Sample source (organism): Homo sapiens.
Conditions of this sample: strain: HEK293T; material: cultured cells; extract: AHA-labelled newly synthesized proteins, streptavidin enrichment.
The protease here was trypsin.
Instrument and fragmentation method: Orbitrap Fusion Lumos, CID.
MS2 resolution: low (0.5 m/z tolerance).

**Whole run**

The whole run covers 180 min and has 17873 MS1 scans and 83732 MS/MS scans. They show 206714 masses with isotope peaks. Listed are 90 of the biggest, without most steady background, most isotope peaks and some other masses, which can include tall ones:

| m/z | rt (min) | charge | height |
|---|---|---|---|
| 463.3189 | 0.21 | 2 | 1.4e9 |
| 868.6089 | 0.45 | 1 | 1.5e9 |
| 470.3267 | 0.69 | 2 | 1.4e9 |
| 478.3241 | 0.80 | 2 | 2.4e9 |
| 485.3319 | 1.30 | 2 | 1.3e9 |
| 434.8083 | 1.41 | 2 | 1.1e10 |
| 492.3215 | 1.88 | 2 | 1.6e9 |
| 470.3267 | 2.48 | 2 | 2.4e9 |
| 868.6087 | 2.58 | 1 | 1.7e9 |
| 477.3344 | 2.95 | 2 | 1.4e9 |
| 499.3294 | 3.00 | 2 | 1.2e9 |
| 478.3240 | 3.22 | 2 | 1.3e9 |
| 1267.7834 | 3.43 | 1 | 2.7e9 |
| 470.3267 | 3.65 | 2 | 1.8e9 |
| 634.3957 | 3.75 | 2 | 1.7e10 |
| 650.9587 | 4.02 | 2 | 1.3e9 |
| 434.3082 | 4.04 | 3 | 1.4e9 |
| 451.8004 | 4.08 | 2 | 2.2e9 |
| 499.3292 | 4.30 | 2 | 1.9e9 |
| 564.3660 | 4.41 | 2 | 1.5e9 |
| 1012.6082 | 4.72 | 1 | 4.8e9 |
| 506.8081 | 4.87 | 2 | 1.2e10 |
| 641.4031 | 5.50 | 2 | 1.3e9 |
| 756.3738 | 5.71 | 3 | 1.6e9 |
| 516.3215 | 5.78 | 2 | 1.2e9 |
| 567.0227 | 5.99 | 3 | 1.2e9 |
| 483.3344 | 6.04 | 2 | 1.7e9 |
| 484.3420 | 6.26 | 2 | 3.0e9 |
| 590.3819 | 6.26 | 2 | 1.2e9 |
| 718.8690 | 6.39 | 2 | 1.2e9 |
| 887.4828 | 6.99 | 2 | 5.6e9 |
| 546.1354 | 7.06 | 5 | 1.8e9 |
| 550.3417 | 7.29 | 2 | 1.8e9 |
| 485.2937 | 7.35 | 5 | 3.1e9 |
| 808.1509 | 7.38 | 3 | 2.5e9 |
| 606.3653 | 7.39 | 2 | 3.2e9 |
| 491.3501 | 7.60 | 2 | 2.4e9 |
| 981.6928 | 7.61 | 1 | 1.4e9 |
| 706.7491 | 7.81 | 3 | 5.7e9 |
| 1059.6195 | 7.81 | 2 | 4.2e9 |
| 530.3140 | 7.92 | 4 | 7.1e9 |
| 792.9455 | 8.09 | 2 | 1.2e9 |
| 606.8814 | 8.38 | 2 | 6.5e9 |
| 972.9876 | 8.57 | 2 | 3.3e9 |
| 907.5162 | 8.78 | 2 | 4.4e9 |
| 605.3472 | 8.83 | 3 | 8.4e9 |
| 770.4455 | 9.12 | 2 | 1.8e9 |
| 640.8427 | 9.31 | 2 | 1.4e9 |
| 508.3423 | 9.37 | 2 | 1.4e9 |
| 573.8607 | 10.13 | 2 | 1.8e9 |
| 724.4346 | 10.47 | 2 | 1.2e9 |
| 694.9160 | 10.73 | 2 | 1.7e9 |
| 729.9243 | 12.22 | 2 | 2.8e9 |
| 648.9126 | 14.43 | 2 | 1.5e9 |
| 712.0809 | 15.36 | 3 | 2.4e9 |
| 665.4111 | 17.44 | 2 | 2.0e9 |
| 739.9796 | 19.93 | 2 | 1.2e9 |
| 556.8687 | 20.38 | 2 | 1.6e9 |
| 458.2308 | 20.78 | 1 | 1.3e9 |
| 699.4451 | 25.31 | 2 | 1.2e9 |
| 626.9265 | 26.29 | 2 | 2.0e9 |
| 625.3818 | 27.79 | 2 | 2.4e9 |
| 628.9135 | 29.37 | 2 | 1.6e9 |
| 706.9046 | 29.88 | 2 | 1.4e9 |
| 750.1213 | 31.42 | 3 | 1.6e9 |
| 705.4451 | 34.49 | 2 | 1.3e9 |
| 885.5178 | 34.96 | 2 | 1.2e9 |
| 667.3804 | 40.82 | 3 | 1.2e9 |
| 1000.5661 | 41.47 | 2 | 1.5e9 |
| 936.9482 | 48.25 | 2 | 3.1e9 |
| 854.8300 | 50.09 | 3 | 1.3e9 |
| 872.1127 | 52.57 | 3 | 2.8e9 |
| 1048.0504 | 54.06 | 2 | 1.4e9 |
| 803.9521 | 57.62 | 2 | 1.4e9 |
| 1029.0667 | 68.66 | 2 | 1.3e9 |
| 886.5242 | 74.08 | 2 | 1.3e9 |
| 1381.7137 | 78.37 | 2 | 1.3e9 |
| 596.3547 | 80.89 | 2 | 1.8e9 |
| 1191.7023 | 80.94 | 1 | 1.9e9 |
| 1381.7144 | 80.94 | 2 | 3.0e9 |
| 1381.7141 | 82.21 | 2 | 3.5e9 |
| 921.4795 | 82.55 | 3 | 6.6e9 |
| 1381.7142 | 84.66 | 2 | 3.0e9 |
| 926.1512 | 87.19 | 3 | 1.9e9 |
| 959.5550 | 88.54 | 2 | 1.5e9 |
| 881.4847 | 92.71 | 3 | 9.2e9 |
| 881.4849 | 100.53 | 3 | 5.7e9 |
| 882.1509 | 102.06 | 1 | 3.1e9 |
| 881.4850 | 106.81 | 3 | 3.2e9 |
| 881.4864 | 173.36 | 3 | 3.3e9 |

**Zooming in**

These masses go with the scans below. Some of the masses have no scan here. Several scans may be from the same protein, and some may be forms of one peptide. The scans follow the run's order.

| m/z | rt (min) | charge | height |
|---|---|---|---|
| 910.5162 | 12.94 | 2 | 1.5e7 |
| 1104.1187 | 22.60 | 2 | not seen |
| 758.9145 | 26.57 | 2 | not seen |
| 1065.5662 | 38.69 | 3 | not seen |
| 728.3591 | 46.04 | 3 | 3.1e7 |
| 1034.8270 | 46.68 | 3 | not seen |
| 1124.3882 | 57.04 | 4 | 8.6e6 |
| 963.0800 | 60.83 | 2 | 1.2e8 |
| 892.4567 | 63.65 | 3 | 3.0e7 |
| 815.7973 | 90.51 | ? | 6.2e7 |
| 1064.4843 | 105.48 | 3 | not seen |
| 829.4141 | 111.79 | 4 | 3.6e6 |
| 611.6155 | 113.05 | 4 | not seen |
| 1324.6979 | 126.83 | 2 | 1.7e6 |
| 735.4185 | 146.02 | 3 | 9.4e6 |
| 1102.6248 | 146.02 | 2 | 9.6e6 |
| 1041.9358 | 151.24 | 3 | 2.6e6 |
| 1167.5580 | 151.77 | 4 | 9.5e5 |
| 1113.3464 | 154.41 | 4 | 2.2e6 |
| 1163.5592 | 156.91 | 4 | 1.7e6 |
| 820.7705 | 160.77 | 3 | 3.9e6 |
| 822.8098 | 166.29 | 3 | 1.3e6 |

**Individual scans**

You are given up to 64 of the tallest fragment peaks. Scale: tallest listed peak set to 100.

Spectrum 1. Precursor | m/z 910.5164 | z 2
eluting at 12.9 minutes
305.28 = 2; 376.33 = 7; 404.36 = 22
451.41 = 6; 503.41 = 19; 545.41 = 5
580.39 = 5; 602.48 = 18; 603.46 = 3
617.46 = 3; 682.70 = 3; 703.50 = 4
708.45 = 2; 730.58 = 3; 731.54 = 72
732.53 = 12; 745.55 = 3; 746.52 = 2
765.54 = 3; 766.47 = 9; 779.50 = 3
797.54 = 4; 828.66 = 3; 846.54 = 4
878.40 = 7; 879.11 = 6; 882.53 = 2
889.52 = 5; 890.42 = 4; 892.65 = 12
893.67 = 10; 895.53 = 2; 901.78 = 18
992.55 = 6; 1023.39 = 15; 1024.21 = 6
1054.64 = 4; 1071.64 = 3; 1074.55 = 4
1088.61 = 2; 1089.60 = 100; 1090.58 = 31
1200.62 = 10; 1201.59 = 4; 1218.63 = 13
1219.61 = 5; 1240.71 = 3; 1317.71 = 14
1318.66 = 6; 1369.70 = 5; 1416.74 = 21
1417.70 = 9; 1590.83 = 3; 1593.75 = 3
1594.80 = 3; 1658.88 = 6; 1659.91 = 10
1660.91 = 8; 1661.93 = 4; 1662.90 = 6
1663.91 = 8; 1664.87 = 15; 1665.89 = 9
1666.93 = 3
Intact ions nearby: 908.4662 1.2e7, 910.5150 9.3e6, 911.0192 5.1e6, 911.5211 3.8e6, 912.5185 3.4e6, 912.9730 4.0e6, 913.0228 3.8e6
Possible sequences: {"(+304.21)-VVVEPPEGEEK(+304.21)": "confident"}
From: Chromodomain-helicase-DNA-binding protein 4 (CHD4, Q14839)
Peaks accounted for: 451.41: y1 | 580.39: y2 | 766.47: y4 | 895.53: y5 | 992.55: y6 | 1089.60: y7 | 545.41: y7²⁺ | 1218.63: y8 | 1317.71: y9 | 1416.74: y10 | 404.36: b1 | 503.41: b2 | 602.48: b3 | 731.54: b4 | 828.66: b5 | 1054.64: b7 | 1240.71: b9 | 1369.70: b10 | 878.40: y5-NH3 | 1071.64: y7-H2O | 1200.62: y8-H2O | 376.33: a1 | 703.50: a4 | 901.78: p-H2O²⁺ | 603.46: b3 isotope | 732.53: b4 isotope | 1090.58: y7 isotope | 1219.61: y8 isotope | 1318.66: y9 isotope | 1417.70: y10 isotope

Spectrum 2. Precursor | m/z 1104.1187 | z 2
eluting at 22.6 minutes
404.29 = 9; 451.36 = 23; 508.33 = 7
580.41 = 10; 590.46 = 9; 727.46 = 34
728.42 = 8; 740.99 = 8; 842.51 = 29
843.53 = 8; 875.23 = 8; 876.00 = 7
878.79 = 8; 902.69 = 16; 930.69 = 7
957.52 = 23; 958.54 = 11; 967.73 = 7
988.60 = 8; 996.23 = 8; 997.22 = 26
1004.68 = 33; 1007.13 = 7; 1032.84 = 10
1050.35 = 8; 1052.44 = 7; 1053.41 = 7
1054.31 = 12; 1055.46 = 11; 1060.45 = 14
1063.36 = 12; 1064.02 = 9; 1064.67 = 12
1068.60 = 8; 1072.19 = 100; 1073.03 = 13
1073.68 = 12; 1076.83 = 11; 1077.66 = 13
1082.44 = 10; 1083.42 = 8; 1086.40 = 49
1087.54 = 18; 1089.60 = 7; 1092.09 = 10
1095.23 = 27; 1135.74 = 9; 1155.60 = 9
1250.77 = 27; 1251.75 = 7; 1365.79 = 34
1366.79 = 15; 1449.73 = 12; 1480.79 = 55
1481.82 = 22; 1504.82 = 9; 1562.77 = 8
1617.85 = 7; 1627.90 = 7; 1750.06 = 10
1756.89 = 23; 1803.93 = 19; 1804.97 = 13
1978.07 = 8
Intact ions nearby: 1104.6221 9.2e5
Possible sequences: {"(+304.21)-VGELK(+304.21)DDDFEK(+304.21)": "confident"}
From: Dual specificity mitogen-activated protein kinase kinase 1 (MAP2K1, Q02750)
Peaks accounted for: 451.36: y1 | 580.41: y2 | 727.46: y3 | 842.51: y4 | 957.52: y5 | 1504.82: y7 | 1617.85: y8 | 1803.93: y10 | 902.69: y10²⁺ | 404.29: b1 | 590.46: b3 | 1135.74: b5 | 1250.77: b6 | 1365.79: b7 | 1480.79: b8 | 740.99: b8²⁺ | 1627.90: b9 | 1756.89: b10 | 1095.23: p-H2O²⁺ | 728.42: y3 isotope | 843.53: y4 isotope | 958.54: y5 isotope | 1251.75: b6 isotope | 1366.79: b7 isotope | 1481.82: b8 isotope | 1804.97: y10 isotope

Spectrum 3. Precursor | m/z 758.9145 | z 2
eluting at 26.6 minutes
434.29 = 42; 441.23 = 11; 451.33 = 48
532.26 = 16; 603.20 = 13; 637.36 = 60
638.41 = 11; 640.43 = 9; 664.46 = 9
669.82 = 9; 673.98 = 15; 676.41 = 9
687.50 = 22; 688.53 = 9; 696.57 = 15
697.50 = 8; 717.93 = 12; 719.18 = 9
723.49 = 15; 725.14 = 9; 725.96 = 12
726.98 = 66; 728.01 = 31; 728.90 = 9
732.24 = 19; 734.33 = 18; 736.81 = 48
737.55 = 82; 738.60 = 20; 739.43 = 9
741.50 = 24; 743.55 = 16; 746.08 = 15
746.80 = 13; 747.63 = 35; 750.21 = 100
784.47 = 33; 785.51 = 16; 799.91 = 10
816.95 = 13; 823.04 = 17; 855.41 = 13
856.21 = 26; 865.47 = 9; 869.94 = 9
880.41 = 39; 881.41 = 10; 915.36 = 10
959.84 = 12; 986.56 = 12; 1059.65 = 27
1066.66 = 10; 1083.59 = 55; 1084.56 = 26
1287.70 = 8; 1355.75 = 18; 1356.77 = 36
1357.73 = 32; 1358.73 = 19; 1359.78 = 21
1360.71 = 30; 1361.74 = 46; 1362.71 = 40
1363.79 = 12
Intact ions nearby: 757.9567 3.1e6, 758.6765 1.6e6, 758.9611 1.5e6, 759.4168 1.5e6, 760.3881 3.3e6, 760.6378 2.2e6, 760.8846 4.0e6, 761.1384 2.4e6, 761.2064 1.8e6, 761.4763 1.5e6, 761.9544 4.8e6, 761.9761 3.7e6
Possible sequences: not identified

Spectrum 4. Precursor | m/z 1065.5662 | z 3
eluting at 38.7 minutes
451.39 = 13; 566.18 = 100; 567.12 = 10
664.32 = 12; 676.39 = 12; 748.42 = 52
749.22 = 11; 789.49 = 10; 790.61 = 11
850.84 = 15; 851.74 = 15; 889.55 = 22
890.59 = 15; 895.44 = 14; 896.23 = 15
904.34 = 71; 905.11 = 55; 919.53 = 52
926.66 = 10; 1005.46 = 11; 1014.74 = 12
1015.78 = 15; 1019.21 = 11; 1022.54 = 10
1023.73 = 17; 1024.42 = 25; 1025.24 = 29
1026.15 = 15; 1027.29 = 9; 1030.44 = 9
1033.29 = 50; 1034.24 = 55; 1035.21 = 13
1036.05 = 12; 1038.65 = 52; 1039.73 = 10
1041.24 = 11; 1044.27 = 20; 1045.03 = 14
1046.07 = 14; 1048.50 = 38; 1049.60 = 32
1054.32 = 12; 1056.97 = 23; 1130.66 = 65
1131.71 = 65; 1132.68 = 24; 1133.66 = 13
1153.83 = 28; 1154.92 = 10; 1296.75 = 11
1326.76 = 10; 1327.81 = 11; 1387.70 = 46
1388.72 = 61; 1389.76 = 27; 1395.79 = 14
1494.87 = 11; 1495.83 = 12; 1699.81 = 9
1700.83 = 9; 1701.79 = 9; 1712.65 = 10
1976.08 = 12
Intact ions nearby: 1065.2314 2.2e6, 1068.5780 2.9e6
Possible sequences: {"(+304.21)-TPTPSTPGDTQPNTPAPVPPAEDGIK(+304.21) with an M+1 precursor": "doubtful", "(+304.21)-TPTPSTPGDTQPN(+0.98)TPAPVPPAEDGIK(+304.21)": "doubtful", "(+304.21)-TPTPSTPGDTQ(+0.98)PNTPAPVPPAEDGIK(+304.21)": "doubtful"}
From: Chromodomain-helicase-DNA-binding protein 4 (CHD4, Q14839), if the peptide is right
Peaks accounted for (first sequence): 451.39: y1 | 1130.66: y8 | 566.18: y8²⁺ | 1326.76: y10 | 1494.87: y12 | 748.42: y12²⁺ | 904.34: y15²⁺ | 889.55: b6 | 1387.70: b11 | 1699.81: b14 | 850.84: b14²⁺ | 919.53: y6-NH3 | 789.49: y13-H2O²⁺ | 1023.73: b18-H2O²⁺ | 890.59: b6 isotope | 1495.83: y12 isotope | 1700.83: b14 isotope

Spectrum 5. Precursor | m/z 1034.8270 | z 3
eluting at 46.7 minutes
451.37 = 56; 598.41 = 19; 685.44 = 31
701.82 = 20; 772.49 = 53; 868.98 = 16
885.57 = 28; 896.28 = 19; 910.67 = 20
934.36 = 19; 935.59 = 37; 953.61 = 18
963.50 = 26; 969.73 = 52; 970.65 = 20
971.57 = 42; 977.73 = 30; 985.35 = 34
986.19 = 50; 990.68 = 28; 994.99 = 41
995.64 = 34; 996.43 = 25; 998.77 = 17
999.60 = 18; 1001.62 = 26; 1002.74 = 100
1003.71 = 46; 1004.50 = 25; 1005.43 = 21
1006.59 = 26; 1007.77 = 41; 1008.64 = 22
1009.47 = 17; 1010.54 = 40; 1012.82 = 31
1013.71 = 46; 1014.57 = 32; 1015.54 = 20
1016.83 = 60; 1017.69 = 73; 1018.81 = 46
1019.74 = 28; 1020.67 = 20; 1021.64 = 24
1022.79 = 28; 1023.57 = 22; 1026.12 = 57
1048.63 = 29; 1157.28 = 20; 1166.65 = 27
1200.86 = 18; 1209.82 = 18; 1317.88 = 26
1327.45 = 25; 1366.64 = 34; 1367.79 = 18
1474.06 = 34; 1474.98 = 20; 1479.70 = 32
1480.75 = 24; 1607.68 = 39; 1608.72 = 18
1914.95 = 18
Possible sequences: {"(+304.21)-NQDETEDTELQGM(+15.99)NEYLSSFK(+304.21)": "confident"}
From: Chromodomain-helicase-DNA-binding protein 4 (CHD4, Q14839)
Peaks accounted for: 451.37: y1 | 598.41: y2 | 685.44: y3 | 772.49: y4 | 885.57: y5 | 1048.63: y6 | 868.98: y12²⁺ | 1021.64: b6 | 1366.64: b9 | 1479.70: b10 | 1607.68: b11 | 963.50: b14²⁺ | 1209.82: b18²⁺ | 1317.88: b20-H2O²⁺ | 1367.79: b9 isotope | 1480.75: b10 isotope | 1608.72: b11 isotope

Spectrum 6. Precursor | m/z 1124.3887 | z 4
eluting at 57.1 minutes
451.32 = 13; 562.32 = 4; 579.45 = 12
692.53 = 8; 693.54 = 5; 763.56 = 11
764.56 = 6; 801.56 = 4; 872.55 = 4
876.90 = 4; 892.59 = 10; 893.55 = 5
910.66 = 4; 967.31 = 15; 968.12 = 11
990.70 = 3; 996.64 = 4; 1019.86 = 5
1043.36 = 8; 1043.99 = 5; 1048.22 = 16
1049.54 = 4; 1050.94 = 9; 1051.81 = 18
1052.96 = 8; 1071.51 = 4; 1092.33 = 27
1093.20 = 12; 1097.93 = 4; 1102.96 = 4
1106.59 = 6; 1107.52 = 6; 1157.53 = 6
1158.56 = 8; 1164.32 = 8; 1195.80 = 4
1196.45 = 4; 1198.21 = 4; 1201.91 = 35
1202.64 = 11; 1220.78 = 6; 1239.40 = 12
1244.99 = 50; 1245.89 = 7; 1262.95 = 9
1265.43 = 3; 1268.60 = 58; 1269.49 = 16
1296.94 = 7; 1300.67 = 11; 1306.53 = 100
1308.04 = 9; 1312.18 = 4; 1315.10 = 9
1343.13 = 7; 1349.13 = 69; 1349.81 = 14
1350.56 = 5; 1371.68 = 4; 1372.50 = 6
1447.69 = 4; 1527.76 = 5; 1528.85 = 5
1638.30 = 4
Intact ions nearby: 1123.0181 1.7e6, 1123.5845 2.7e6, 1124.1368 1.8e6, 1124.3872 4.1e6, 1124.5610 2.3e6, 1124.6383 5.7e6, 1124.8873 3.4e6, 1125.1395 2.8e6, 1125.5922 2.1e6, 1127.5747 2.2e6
Possible sequences: {"(+304.21)-K(+304.21)K(+304.21)PTPIQ(+0.98)LNPAPDGSAVNGTSSAETNLEALQK(+304.21)": "tentative", "(+304.21)-K(+304.21)K(+304.21)PTPIQLNPAPDGSAVNGTSSAETNLEALQK(+304.21) with an M+1 precursor": "doubtful", "(+304.21)-K(+304.21)K(+304.21)PTPIQLN(+0.98)PAPDGSAVNGTSSAETNLEALQK(+304.21)": "doubtful", "(+304.21)-K(+304.21)K(+304.21)PTPIQLNPAPDGSAVN(+0.98)GTSSAETNLEALQK(+304.21)": "doubtful"}
From: Dual specificity mitogen-activated protein kinase kinase 1 (MAP2K1, Q02750)
Peaks accounted for (first sequence): 451.32: y1 | 579.45: y2 | 692.53: y3 | 763.56: y4 | 892.59: y5 | 1220.78: y8 | 1349.81: y9 | 910.66: b8²⁺ | 1051.81: b11²⁺ | 1265.43: b16²⁺ | 1315.10: b17²⁺ | 1092.33: b24³⁺ | 1201.91: b27³⁺ | 1244.99: b28³⁺ | 1268.60: b29³⁺ | 1349.13: b31³⁺ | 562.32: y2-NH3 | 1306.53: b30³⁺ or b17-NH3²⁺ | 764.56: y4 isotope | 893.55: y5 isotope

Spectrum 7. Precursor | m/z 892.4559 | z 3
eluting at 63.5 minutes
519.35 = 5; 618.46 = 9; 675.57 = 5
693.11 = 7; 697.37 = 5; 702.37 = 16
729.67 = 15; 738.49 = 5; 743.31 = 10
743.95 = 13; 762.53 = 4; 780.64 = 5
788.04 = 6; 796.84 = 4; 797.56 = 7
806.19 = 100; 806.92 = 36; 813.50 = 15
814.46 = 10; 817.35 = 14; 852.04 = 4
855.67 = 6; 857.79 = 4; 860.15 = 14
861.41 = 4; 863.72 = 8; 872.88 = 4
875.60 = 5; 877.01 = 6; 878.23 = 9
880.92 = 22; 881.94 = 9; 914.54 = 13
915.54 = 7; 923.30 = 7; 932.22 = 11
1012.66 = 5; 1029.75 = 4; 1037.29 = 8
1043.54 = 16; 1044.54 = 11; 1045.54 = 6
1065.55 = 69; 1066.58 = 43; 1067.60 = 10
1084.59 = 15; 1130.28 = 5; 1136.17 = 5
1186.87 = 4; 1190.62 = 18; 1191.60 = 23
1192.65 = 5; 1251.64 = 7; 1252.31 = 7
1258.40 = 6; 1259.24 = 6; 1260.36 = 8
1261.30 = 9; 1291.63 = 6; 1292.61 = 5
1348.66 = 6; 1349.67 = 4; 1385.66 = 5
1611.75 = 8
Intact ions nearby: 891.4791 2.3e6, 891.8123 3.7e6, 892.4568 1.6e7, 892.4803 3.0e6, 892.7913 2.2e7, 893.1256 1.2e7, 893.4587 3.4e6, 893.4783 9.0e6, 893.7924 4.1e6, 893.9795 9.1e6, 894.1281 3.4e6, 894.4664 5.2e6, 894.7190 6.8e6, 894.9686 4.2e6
Possible sequences: {"(+304.21)-TLVSSSADPEGHFETPIWIER": "confident"}
From: Neutral alpha-glucosidase AB (GANAB, Q14697)
Peaks accounted for: 813.50: y6 | 914.54: y7 | 1043.54: y8 | 1190.62: y9 | 693.11: y11²⁺ | 806.19: y13²⁺ | 519.35: b2 | 618.46: b3 | 1065.55: b8 | 1291.63: b10 | 1348.66: b11 | 743.31: b12²⁺ | 817.35: b13²⁺ | 932.22: b15²⁺ | 1037.29: b17²⁺ | 1130.28: b18²⁺ | 1186.87: b19²⁺ | 814.46: y6 isotope | 915.54: y7 isotope | 1044.54: y8 isotope | 1066.58: b8 isotope | 1292.61: b10 isotope | 1349.67: b11 isotope

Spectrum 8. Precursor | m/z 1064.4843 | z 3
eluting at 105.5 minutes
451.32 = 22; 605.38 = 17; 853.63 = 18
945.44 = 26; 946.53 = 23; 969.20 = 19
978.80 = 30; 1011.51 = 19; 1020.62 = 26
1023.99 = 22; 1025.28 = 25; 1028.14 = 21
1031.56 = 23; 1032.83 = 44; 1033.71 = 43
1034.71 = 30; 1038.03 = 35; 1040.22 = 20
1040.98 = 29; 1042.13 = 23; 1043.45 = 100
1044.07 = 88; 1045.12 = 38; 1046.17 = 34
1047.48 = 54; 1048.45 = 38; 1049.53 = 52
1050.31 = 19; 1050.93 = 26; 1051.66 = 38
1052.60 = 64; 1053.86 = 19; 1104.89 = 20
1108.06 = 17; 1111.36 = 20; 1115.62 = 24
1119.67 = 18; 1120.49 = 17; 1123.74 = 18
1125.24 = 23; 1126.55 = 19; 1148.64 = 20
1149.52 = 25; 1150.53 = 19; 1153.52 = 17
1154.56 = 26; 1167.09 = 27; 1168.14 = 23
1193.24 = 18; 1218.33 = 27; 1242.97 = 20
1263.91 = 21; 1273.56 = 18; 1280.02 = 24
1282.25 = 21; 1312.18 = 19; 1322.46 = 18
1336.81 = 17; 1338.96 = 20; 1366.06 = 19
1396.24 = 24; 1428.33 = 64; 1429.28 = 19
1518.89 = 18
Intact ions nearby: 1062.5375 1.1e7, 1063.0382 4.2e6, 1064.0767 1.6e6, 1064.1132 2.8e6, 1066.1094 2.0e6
Possible sequences: {"(+304.21)-SSAQLLEDWGM(+15.99)EDIDHVFSEEDYR": "tentative"}
From: Chromodomain-helicase-DNA-binding protein 4 (CHD4, Q14839), if the peptide is right
Peaks accounted for: 945.44: y7 | 1148.64: b8 | 451.32: a2

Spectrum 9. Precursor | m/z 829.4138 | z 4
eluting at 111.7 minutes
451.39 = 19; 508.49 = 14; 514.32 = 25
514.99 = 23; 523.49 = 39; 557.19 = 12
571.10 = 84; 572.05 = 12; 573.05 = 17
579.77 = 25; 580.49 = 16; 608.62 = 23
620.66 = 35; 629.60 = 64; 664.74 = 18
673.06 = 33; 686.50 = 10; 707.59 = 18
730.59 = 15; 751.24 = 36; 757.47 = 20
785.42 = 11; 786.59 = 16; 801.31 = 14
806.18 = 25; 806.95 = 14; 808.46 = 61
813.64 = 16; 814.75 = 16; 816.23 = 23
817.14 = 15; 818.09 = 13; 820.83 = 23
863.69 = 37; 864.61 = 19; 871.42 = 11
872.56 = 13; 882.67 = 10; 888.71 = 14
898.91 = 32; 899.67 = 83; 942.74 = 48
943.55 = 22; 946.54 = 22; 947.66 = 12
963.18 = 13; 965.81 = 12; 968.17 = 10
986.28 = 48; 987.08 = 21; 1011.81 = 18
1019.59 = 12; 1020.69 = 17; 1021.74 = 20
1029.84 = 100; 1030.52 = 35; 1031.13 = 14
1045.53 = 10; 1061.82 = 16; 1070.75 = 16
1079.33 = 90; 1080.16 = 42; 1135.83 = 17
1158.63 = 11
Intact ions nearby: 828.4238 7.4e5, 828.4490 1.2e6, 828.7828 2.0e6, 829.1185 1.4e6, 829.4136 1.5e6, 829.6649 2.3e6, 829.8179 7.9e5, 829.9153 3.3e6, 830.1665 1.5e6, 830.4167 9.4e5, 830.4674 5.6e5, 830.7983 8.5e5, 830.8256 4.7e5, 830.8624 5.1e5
Compared with scan 7, the neutral mass is about 639.28 Da heavier. The peaks in common include scan 7's y6 and y13²⁺. Moved by the same mass: that scan's b2 to 1158.63 (b8 here).
Possible sequences: {"(+304.21)-FSFSGNTLVSSSADPEGHFETPIWIER": "fairly confident"}
From: Neutral alpha-glucosidase AB (GANAB, Q14697)
Peaks accounted for: 813.64: y6 | 806.18: y13²⁺ | 863.69: y14²⁺ | 898.91: y15²⁺ | 942.74: y16²⁺ | 986.28: y17²⁺ | 1029.84: y18²⁺ | 1079.33: y19²⁺ | 1135.83: y20²⁺ | 686.50: b3 | 1045.53: b7 | 1158.63: b8 | 757.47: y12²⁺ or y20³⁺

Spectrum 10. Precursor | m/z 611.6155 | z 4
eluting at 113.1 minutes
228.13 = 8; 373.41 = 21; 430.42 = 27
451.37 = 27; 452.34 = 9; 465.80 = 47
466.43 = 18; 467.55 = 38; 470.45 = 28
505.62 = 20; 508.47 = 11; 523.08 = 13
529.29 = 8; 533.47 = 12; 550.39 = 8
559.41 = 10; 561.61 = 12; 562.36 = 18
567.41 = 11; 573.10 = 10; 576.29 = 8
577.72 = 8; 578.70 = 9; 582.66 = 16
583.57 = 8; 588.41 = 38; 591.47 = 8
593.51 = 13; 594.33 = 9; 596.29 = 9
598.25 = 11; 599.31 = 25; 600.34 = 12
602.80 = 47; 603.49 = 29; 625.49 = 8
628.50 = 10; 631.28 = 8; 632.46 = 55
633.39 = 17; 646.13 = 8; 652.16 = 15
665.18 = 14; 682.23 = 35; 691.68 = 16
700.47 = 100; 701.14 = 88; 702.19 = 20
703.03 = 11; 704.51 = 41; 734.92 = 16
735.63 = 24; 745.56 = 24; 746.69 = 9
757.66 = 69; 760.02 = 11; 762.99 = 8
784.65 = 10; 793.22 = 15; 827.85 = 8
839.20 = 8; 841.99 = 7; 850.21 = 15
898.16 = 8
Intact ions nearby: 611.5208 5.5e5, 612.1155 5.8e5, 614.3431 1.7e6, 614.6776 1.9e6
Possible sequences: {"(+304.21)-DIVINANPASPPLSLLVLHR": "fairly confident"}
From: Aminoacyl tRNA synthase complex-interacting multifunctional protein 2 (AIMP2, Q13155)
Peaks accounted for: 573.10: y10²⁺ | 652.16: y12²⁺ | 700.47: y13²⁺ | 467.55: y13³⁺ | 757.66: y14²⁺ | 793.22: y15²⁺ | 529.29: y15³⁺ | 850.21: y16²⁺ | 533.47: b2 | 632.46: b3 | 745.56: b4 | 633.39: b3 isotope | 746.69: b4 isotope

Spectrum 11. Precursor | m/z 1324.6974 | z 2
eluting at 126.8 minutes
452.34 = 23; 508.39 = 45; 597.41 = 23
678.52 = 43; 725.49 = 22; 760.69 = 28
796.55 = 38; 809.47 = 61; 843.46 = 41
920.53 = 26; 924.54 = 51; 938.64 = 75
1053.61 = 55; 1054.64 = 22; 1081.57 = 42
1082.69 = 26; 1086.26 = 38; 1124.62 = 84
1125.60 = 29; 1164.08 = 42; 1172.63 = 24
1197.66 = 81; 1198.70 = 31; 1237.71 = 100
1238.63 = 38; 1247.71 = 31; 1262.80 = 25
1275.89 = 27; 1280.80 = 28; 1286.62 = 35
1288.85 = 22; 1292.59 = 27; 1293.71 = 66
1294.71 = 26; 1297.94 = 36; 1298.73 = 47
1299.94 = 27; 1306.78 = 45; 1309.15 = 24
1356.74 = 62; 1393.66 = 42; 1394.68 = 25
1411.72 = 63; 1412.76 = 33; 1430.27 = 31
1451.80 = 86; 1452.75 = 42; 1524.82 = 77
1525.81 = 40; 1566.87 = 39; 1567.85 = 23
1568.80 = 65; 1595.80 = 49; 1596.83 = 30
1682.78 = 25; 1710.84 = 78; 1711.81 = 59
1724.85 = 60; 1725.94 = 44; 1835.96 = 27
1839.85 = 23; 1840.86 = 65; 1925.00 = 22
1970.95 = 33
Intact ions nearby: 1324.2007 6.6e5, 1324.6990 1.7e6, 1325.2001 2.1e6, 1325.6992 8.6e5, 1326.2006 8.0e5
Possible sequences: {"(+304.21)-FSWAQGTDTILADEMGLGK(+304.21)": "confident"}
From: Chromodomain-helicase-DNA-binding protein 4 (CHD4, Q14839) (or a close relative)
Peaks accounted for: 508.39: y2 | 678.52: y4 | 809.47: y5 | 938.64: y6 | 1053.61: y7 | 1124.62: y8 | 1237.71: y9 | 1451.80: y11 | 1566.87: y12 | 1724.85: y14 | 452.34: b1 | 725.49: b3 | 796.55: b4 | 924.54: b5 | 1197.66: b8 | 1298.73: b9 | 1411.72: b10 | 1524.82: b11 | 1595.80: b12 | 1710.84: b13 | 1839.85: b14 | 1970.95: b15 | 920.53: y6-H2O | 1835.96: y15-NH3 | 1280.80: b9-H2O | 1125.60: y8 isotope | 1198.70: b8 isotope | 1238.63: y9 isotope | 1412.76: b10 isotope | 1452.75: y11 isotope | 1525.81: b11 isotope | 1567.85: y12 isotope | 1596.83: b12 isotope | 1711.81: b13 isotope | 1725.94: y14 isotope

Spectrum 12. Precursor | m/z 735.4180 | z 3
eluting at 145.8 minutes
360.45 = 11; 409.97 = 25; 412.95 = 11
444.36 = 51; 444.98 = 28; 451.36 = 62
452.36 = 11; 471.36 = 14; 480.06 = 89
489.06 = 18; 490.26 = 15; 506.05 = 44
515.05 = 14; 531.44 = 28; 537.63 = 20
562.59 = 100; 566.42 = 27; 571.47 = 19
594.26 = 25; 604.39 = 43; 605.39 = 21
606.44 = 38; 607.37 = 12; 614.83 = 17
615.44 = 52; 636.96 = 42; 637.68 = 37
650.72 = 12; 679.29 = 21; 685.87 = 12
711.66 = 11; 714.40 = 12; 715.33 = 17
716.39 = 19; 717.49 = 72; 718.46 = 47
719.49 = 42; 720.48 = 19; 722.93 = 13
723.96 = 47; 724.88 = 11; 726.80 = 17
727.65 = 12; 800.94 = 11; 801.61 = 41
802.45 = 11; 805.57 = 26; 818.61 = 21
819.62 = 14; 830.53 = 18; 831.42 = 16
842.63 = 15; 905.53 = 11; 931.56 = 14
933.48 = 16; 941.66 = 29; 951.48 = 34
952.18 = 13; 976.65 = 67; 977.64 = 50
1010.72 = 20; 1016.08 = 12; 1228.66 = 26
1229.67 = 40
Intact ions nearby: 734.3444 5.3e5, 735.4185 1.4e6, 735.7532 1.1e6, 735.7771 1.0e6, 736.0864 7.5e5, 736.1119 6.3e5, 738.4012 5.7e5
Possible sequences: {"(+304.21)-GPFLVSAPLSTIINWER": "confident"}
From: Chromodomain-helicase-DNA-binding protein 4 (CHD4, Q14839) (or a close relative)
Peaks accounted for: 490.26: y3 | 604.39: y4 | 717.49: y5 | 830.53: y6 | 931.56: y7 | 566.42: y9²⁺ | 1228.66: y10 | 614.83: y10²⁺ | 650.72: y11²⁺ | 606.44: b3 | 818.61: b5 | 905.53: b6 | 976.65: b7 | 537.63: b8²⁺ | 594.26: b9²⁺ | 637.68: b10²⁺ | 951.48: b15²⁺ | 605.39: y4 isotope | 607.37: b3 isotope | 819.62: b5 isotope | 977.64: b7 isotope

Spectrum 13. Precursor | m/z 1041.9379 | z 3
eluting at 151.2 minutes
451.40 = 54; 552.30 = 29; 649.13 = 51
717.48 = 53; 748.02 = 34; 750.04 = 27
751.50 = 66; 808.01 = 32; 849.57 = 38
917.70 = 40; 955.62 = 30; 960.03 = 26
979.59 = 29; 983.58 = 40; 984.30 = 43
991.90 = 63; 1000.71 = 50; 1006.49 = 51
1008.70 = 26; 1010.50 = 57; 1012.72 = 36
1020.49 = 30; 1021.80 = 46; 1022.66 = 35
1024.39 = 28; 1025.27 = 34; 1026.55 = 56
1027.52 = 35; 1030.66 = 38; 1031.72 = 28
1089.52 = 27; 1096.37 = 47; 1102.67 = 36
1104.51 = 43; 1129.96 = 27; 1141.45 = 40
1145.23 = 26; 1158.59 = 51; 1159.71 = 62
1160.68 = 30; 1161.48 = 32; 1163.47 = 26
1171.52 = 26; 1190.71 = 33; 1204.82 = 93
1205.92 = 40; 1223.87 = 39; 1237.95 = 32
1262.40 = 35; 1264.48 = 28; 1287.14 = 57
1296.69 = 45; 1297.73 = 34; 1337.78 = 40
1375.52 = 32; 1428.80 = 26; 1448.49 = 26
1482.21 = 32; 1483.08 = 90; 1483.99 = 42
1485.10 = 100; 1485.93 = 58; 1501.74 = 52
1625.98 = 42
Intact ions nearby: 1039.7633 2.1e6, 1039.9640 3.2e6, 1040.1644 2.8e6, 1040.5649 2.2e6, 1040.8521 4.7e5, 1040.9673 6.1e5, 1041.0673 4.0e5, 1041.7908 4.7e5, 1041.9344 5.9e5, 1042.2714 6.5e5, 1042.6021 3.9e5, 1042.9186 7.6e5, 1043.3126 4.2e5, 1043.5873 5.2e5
Possible sequences: unassigned

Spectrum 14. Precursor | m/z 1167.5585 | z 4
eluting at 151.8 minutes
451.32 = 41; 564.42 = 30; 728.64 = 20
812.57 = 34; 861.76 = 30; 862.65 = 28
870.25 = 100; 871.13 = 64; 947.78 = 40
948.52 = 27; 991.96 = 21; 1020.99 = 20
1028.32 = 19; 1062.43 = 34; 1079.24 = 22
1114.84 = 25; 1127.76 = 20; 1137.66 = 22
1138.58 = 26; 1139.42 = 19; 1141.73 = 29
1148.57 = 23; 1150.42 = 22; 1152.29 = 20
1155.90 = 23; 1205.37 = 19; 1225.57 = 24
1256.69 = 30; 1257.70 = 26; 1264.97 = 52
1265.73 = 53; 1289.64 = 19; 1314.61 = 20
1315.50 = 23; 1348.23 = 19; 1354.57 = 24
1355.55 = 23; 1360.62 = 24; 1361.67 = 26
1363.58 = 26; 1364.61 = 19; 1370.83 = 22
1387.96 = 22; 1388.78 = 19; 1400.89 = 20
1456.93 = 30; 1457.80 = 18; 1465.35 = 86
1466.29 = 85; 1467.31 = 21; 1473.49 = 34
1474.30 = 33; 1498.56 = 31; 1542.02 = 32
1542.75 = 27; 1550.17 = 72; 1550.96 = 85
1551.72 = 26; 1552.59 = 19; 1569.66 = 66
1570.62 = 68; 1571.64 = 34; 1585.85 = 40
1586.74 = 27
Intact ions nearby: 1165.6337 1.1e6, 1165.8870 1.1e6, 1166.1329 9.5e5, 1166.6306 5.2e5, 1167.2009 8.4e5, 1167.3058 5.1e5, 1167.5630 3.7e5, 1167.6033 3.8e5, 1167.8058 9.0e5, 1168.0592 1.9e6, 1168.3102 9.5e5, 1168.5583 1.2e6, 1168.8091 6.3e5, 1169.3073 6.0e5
Possible sequences: {"(+304.21)-MFSYDNYEGSAPNLFVWNDMNEPSVFNGPEVTM(+15.99)LK(+304.21)": "confident"}
From: Neutral alpha-glucosidase AB (GANAB, Q14697)
Peaks accounted for: 451.32: y1 | 564.42: y2 | 812.57: y4 | 1137.66: y7 | 728.64: y10²⁺ | 870.25: y13²⁺ | 1114.84: y17²⁺ | 1264.97: y19²⁺ | 1314.61: y20²⁺ | 1387.96: y21²⁺ | 1550.17: y24²⁺ | 948.52: b5 | 1062.43: b6 | 1225.57: b7 | 1354.57: b8 | 1498.56: b10 | 1569.66: b11 | 1020.99: b15²⁺ | 1400.89: b21²⁺ | 1465.35: b22²⁺ | 1355.55: b8 isotope | 1570.62: b11 isotope

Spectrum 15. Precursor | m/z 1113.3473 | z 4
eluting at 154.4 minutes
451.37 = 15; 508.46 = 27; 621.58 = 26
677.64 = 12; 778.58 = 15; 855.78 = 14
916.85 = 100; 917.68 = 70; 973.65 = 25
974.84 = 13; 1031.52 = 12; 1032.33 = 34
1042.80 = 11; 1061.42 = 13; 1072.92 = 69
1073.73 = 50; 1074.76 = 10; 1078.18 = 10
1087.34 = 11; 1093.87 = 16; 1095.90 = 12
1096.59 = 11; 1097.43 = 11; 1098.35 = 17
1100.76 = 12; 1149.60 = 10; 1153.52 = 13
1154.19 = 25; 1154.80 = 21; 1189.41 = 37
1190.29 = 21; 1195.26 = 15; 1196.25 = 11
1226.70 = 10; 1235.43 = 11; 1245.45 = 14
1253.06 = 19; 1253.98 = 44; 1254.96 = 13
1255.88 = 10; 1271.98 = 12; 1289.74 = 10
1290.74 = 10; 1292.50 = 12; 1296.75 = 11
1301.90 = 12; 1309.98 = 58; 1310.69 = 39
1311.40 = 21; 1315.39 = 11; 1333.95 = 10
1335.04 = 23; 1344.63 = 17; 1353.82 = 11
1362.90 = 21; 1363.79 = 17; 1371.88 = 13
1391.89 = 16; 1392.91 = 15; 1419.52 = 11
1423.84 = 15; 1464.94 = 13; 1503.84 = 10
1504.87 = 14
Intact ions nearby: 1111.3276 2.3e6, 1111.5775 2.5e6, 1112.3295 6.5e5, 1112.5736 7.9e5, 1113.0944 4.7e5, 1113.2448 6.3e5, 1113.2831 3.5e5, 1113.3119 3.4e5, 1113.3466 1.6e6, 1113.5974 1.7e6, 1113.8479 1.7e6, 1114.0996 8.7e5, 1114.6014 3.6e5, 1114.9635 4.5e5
Possible sequences: {"(+304.21)-MIQTPDADLDVTN(+0.98)IIQADEPTTLTTNALDLNSVLGK(+304.21)": "leaning", "(+304.21)-MIQTPDADLDVTNIIQADEPTTLTTNALDLNSVLGK(+304.21) with an M+1 precursor": "doubtful"}
A deamidated peptide is hard to tell from a heavier isotope of the unmodified one.
From: Aminoacyl tRNA synthase complex-interacting multifunctional protein 2 (AIMP2, Q13155)
Peaks accounted for (first sequence): 451.37: y1 | 508.46: y2 | 621.58: y3 | 1149.60: y8 | 1333.95: y10 | 1096.59: y18²⁺ | 1189.41: y20²⁺ | 1309.98: y22²⁺ | 1423.84: y24²⁺ | 677.64: b3 | 778.58: b4 | 1289.74: b9 | 1503.84: b11 | 1195.26: b19²⁺ | 1344.63: b22²⁺ | 973.65: b6-NH3 or b15²⁺

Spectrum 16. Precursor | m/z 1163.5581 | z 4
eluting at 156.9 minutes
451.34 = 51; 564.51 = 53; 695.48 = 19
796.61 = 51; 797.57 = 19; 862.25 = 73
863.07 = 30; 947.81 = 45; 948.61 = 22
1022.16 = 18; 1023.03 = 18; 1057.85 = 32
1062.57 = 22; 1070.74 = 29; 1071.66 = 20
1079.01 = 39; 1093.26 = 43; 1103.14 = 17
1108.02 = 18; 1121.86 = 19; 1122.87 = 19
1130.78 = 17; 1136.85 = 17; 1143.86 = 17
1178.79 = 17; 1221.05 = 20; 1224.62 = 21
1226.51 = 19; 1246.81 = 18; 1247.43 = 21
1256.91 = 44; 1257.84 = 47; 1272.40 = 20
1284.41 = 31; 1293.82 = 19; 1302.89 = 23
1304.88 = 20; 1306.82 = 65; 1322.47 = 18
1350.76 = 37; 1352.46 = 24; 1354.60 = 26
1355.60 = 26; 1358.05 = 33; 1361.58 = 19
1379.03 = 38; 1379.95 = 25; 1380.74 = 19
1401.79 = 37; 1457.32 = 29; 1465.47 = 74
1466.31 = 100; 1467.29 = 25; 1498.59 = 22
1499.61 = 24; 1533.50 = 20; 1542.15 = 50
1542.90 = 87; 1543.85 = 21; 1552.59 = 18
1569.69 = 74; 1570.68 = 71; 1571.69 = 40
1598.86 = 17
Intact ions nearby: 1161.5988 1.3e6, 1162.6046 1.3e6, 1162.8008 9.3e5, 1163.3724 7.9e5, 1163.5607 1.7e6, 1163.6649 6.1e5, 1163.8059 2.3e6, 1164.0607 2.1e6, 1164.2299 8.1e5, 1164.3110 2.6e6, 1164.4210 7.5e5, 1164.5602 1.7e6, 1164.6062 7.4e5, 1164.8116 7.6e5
Against scan 14, this peptide measures about 16.00 Da lighter. Shared peaks include scan 14's b6, b8, b10, b11, b22²⁺, y1 and y2. Moved by the same mass, divided by the ion's charge: that scan's y4 to 796.61, y7 to 1121.86, y13²⁺ to 862.25, y19²⁺ to 1256.91, y24²⁺ to 1542.15.
Possible sequences: {"(+304.21)-MFSYDNYEGSAPNLFVWNDMNEPSVFNGPEVTMLK(+304.21)": "fairly confident"}
From: Neutral alpha-glucosidase AB (GANAB, Q14697)
Peaks accounted for: 451.34: y1 | 564.51: y2 | 695.48: y3 | 796.61: y4 | 1121.86: y7 | 1178.79: y8 | 862.25: y13²⁺ | 1256.91: y19²⁺ | 1542.15: y24²⁺ | 1062.57: b6 | 1354.60: b8 | 1498.59: b10 | 1569.69: b11 | 1070.74: b16²⁺ | 1221.05: b18²⁺ | 1465.47: b22²⁺ | 797.57: y4 isotope | 1355.60: b8 isotope | 1499.61: b10 isotope | 1570.68: b11 isotope

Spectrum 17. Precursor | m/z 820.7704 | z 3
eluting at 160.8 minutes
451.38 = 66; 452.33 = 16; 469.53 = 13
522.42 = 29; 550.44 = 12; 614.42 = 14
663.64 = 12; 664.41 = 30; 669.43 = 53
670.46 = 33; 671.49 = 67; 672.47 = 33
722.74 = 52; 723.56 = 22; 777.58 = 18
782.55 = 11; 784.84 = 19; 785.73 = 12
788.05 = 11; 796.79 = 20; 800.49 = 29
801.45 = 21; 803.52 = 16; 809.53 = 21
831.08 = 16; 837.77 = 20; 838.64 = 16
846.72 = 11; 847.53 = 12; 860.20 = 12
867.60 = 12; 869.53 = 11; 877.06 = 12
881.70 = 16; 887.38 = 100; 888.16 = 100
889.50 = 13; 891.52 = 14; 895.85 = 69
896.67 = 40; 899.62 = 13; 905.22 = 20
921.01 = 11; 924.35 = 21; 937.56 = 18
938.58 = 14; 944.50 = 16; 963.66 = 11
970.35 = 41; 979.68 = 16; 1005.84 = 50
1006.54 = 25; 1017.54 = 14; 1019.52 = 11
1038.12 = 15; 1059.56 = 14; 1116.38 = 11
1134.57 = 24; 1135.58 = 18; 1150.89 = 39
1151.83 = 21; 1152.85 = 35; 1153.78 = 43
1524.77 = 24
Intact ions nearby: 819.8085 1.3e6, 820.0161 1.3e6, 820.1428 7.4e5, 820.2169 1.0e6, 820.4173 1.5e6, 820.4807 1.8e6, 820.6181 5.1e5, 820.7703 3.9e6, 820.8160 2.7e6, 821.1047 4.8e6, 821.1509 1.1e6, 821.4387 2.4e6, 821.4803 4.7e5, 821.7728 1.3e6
Possible sequences: {"(+304.21)-MLDLLEDFLEHEGYK(+304.21)": "confident"}
From: Chromodomain-helicase-DNA-binding protein 4 (CHD4, Q14839)
Peaks accounted for: 451.38: y1 | 614.42: y2 | 671.49: y3 | 800.49: y4 | 937.56: y5 | 469.53: y5²⁺ | 664.41: b3 | 777.58: b4 | 1019.52: b6 | 1134.57: b7 | 831.08: b11²⁺ | 895.85: b12²⁺ | 924.35: b13²⁺ | 1005.84: b14²⁺ | 452.33: y1 isotope | 672.47: y3 isotope | 1135.58: b7 isotope

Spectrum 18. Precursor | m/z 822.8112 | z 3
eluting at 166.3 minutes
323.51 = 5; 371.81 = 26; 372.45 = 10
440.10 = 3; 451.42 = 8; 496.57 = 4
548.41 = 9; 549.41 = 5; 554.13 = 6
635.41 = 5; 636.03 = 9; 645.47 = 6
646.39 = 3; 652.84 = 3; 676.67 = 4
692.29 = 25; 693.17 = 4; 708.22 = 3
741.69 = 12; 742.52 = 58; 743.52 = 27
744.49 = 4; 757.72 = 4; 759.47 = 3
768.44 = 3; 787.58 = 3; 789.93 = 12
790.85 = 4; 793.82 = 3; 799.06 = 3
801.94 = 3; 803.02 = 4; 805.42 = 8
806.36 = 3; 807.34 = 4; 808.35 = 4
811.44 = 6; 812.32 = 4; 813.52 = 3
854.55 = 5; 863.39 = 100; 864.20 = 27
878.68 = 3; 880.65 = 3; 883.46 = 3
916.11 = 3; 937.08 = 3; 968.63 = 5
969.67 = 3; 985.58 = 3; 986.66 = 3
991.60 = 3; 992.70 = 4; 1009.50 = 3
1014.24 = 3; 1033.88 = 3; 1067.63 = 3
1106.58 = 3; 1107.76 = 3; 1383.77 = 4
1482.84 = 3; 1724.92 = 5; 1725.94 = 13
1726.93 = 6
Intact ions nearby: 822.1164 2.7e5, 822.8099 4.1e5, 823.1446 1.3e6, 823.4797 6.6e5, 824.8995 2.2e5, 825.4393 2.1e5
Possible sequences: {"(+304.21)-AIFELLDYIVNEPPPK(+304.21)": "confident"}
From: Dual specificity mitogen-activated protein kinase kinase 1 (MAP2K1, Q02750) (or a close relative)
Peaks accounted for: 451.42: y1 | 548.41: y2 | 645.47: y3 | 742.52: y4 | 371.81: y4²⁺ | 985.58: y6 | 916.11: y13²⁺ | 878.68: b5 | 991.60: b6 | 1106.58: b7 | 635.41: b8²⁺ | 692.29: b9²⁺ | 741.69: b10²⁺ | 1724.92: b12 | 863.39: b12²⁺ | 968.63: y6-NH3 | 1067.63: y7-NH3 | 789.93: b11-H2O²⁺ or b11-NH3²⁺ | 646.39: y3 isotope | 743.52: y4 isotope | 969.67: y6-NH3 isotope

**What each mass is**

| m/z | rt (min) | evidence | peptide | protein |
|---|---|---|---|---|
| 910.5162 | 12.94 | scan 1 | (+304.21)-VVVEPPEGEEK(+304.21) | CHD4 |
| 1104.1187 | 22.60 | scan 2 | (+304.21)-VGELK(+304.21)DDDFEK(+304.21) | MAP2K1 |
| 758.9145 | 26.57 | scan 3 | no label | - |
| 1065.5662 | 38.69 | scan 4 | (+304.21)-TPTPSTPGDTQPNTPAPVPPAEDGIK(+304.21) with an M+1 precursor (only a guess) | CHD4, if the peptide is right |
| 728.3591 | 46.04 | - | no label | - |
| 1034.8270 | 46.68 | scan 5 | (+304.21)-NQDETEDTELQGM(+15.99)NEYLSSFK(+304.21) | CHD4 |
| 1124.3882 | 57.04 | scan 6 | (+304.21)-K(+304.21)K(+304.21)PTPIQ(+0.98)LNPAPDGSAVNGTSSAETNLEALQK(+304.21) (modification uncertain) | MAP2K1 |
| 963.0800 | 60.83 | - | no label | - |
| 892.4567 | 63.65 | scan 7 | (+304.21)-TLVSSSADPEGHFETPIWIER | GANAB |
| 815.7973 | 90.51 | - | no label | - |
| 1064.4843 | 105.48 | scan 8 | (+304.21)-SSAQLLEDWGM(+15.99)EDIDHVFSEEDYR (uncertain) | CHD4, if the peptide is right |
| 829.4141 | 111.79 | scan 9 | (+304.21)-FSFSGNTLVSSSADPEGHFETPIWIER | GANAB |
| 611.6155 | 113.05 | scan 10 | (+304.21)-DIVINANPASPPLSLLVLHR | AIMP2 |
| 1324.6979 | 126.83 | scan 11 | (+304.21)-FSWAQGTDTILADEMGLGK(+304.21) | CHD4 (or a close relative) |
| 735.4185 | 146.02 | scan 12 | (+304.21)-GPFLVSAPLSTIINWER | CHD4 (or a close relative) |
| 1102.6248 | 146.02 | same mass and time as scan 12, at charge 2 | (+304.21)-GPFLVSAPLSTIINWER | CHD4 (or a close relative) |
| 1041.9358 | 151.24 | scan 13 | no label | - |
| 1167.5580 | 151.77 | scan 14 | (+304.21)-MFSYDNYEGSAPNLFVWNDMNEPSVFNGPEVTM(+15.99)LK(+304.21) | GANAB |
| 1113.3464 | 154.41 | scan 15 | (+304.21)-MIQTPDADLDVTN(+0.98)IIQADEPTTLTTNALDLNSVLGK(+304.21) (uncertain) | AIMP2 |
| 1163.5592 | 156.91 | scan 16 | (+304.21)-MFSYDNYEGSAPNLFVWNDMNEPSVFNGPEVTMLK(+304.21) | GANAB |
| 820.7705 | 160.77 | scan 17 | (+304.21)-MLDLLEDFLEHEGYK(+304.21) | CHD4 |
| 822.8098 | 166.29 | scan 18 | (+304.21)-AIFELLDYIVNEPPPK(+304.21) | MAP2K1 (or a close relative) |

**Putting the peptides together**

- Scans 1, 5, 11, 12 and 17: 5 peptides of Chromodomain-helicase-DNA-binding protein 4 (CHD4, Q14839). These scans cover residues 739-757, 776-792, 1078-1092, 1261-1281 and 1607-1617 of its 1912 residues. 2 of the peptides could also come from a close relative. Scans 4 and 8 may belong here too.
- Scans 2, 6 and 18: 3 peptides of Dual specificity mitogen-activated protein kinase kinase 1 (MAP2K1, Q02750). These scans cover residues 4-35, 60-70 and 309-324 of its 393 residues. 1 of the peptides could also come from a close relative.
- Scans 7, 9, 14 and 16: 3 peptides of Neutral alpha-glucosidase AB (GANAB, Q14697). These scans cover residues 524-558 and 865-891 of its 944 residues.
- Scans 10 and 15: 2 peptides of Aminoacyl tRNA synthase complex-interacting multifunctional protein 2 (AIMP2, Q13155). These scans cover residues 79-114 and 121-140 of its 320 residues.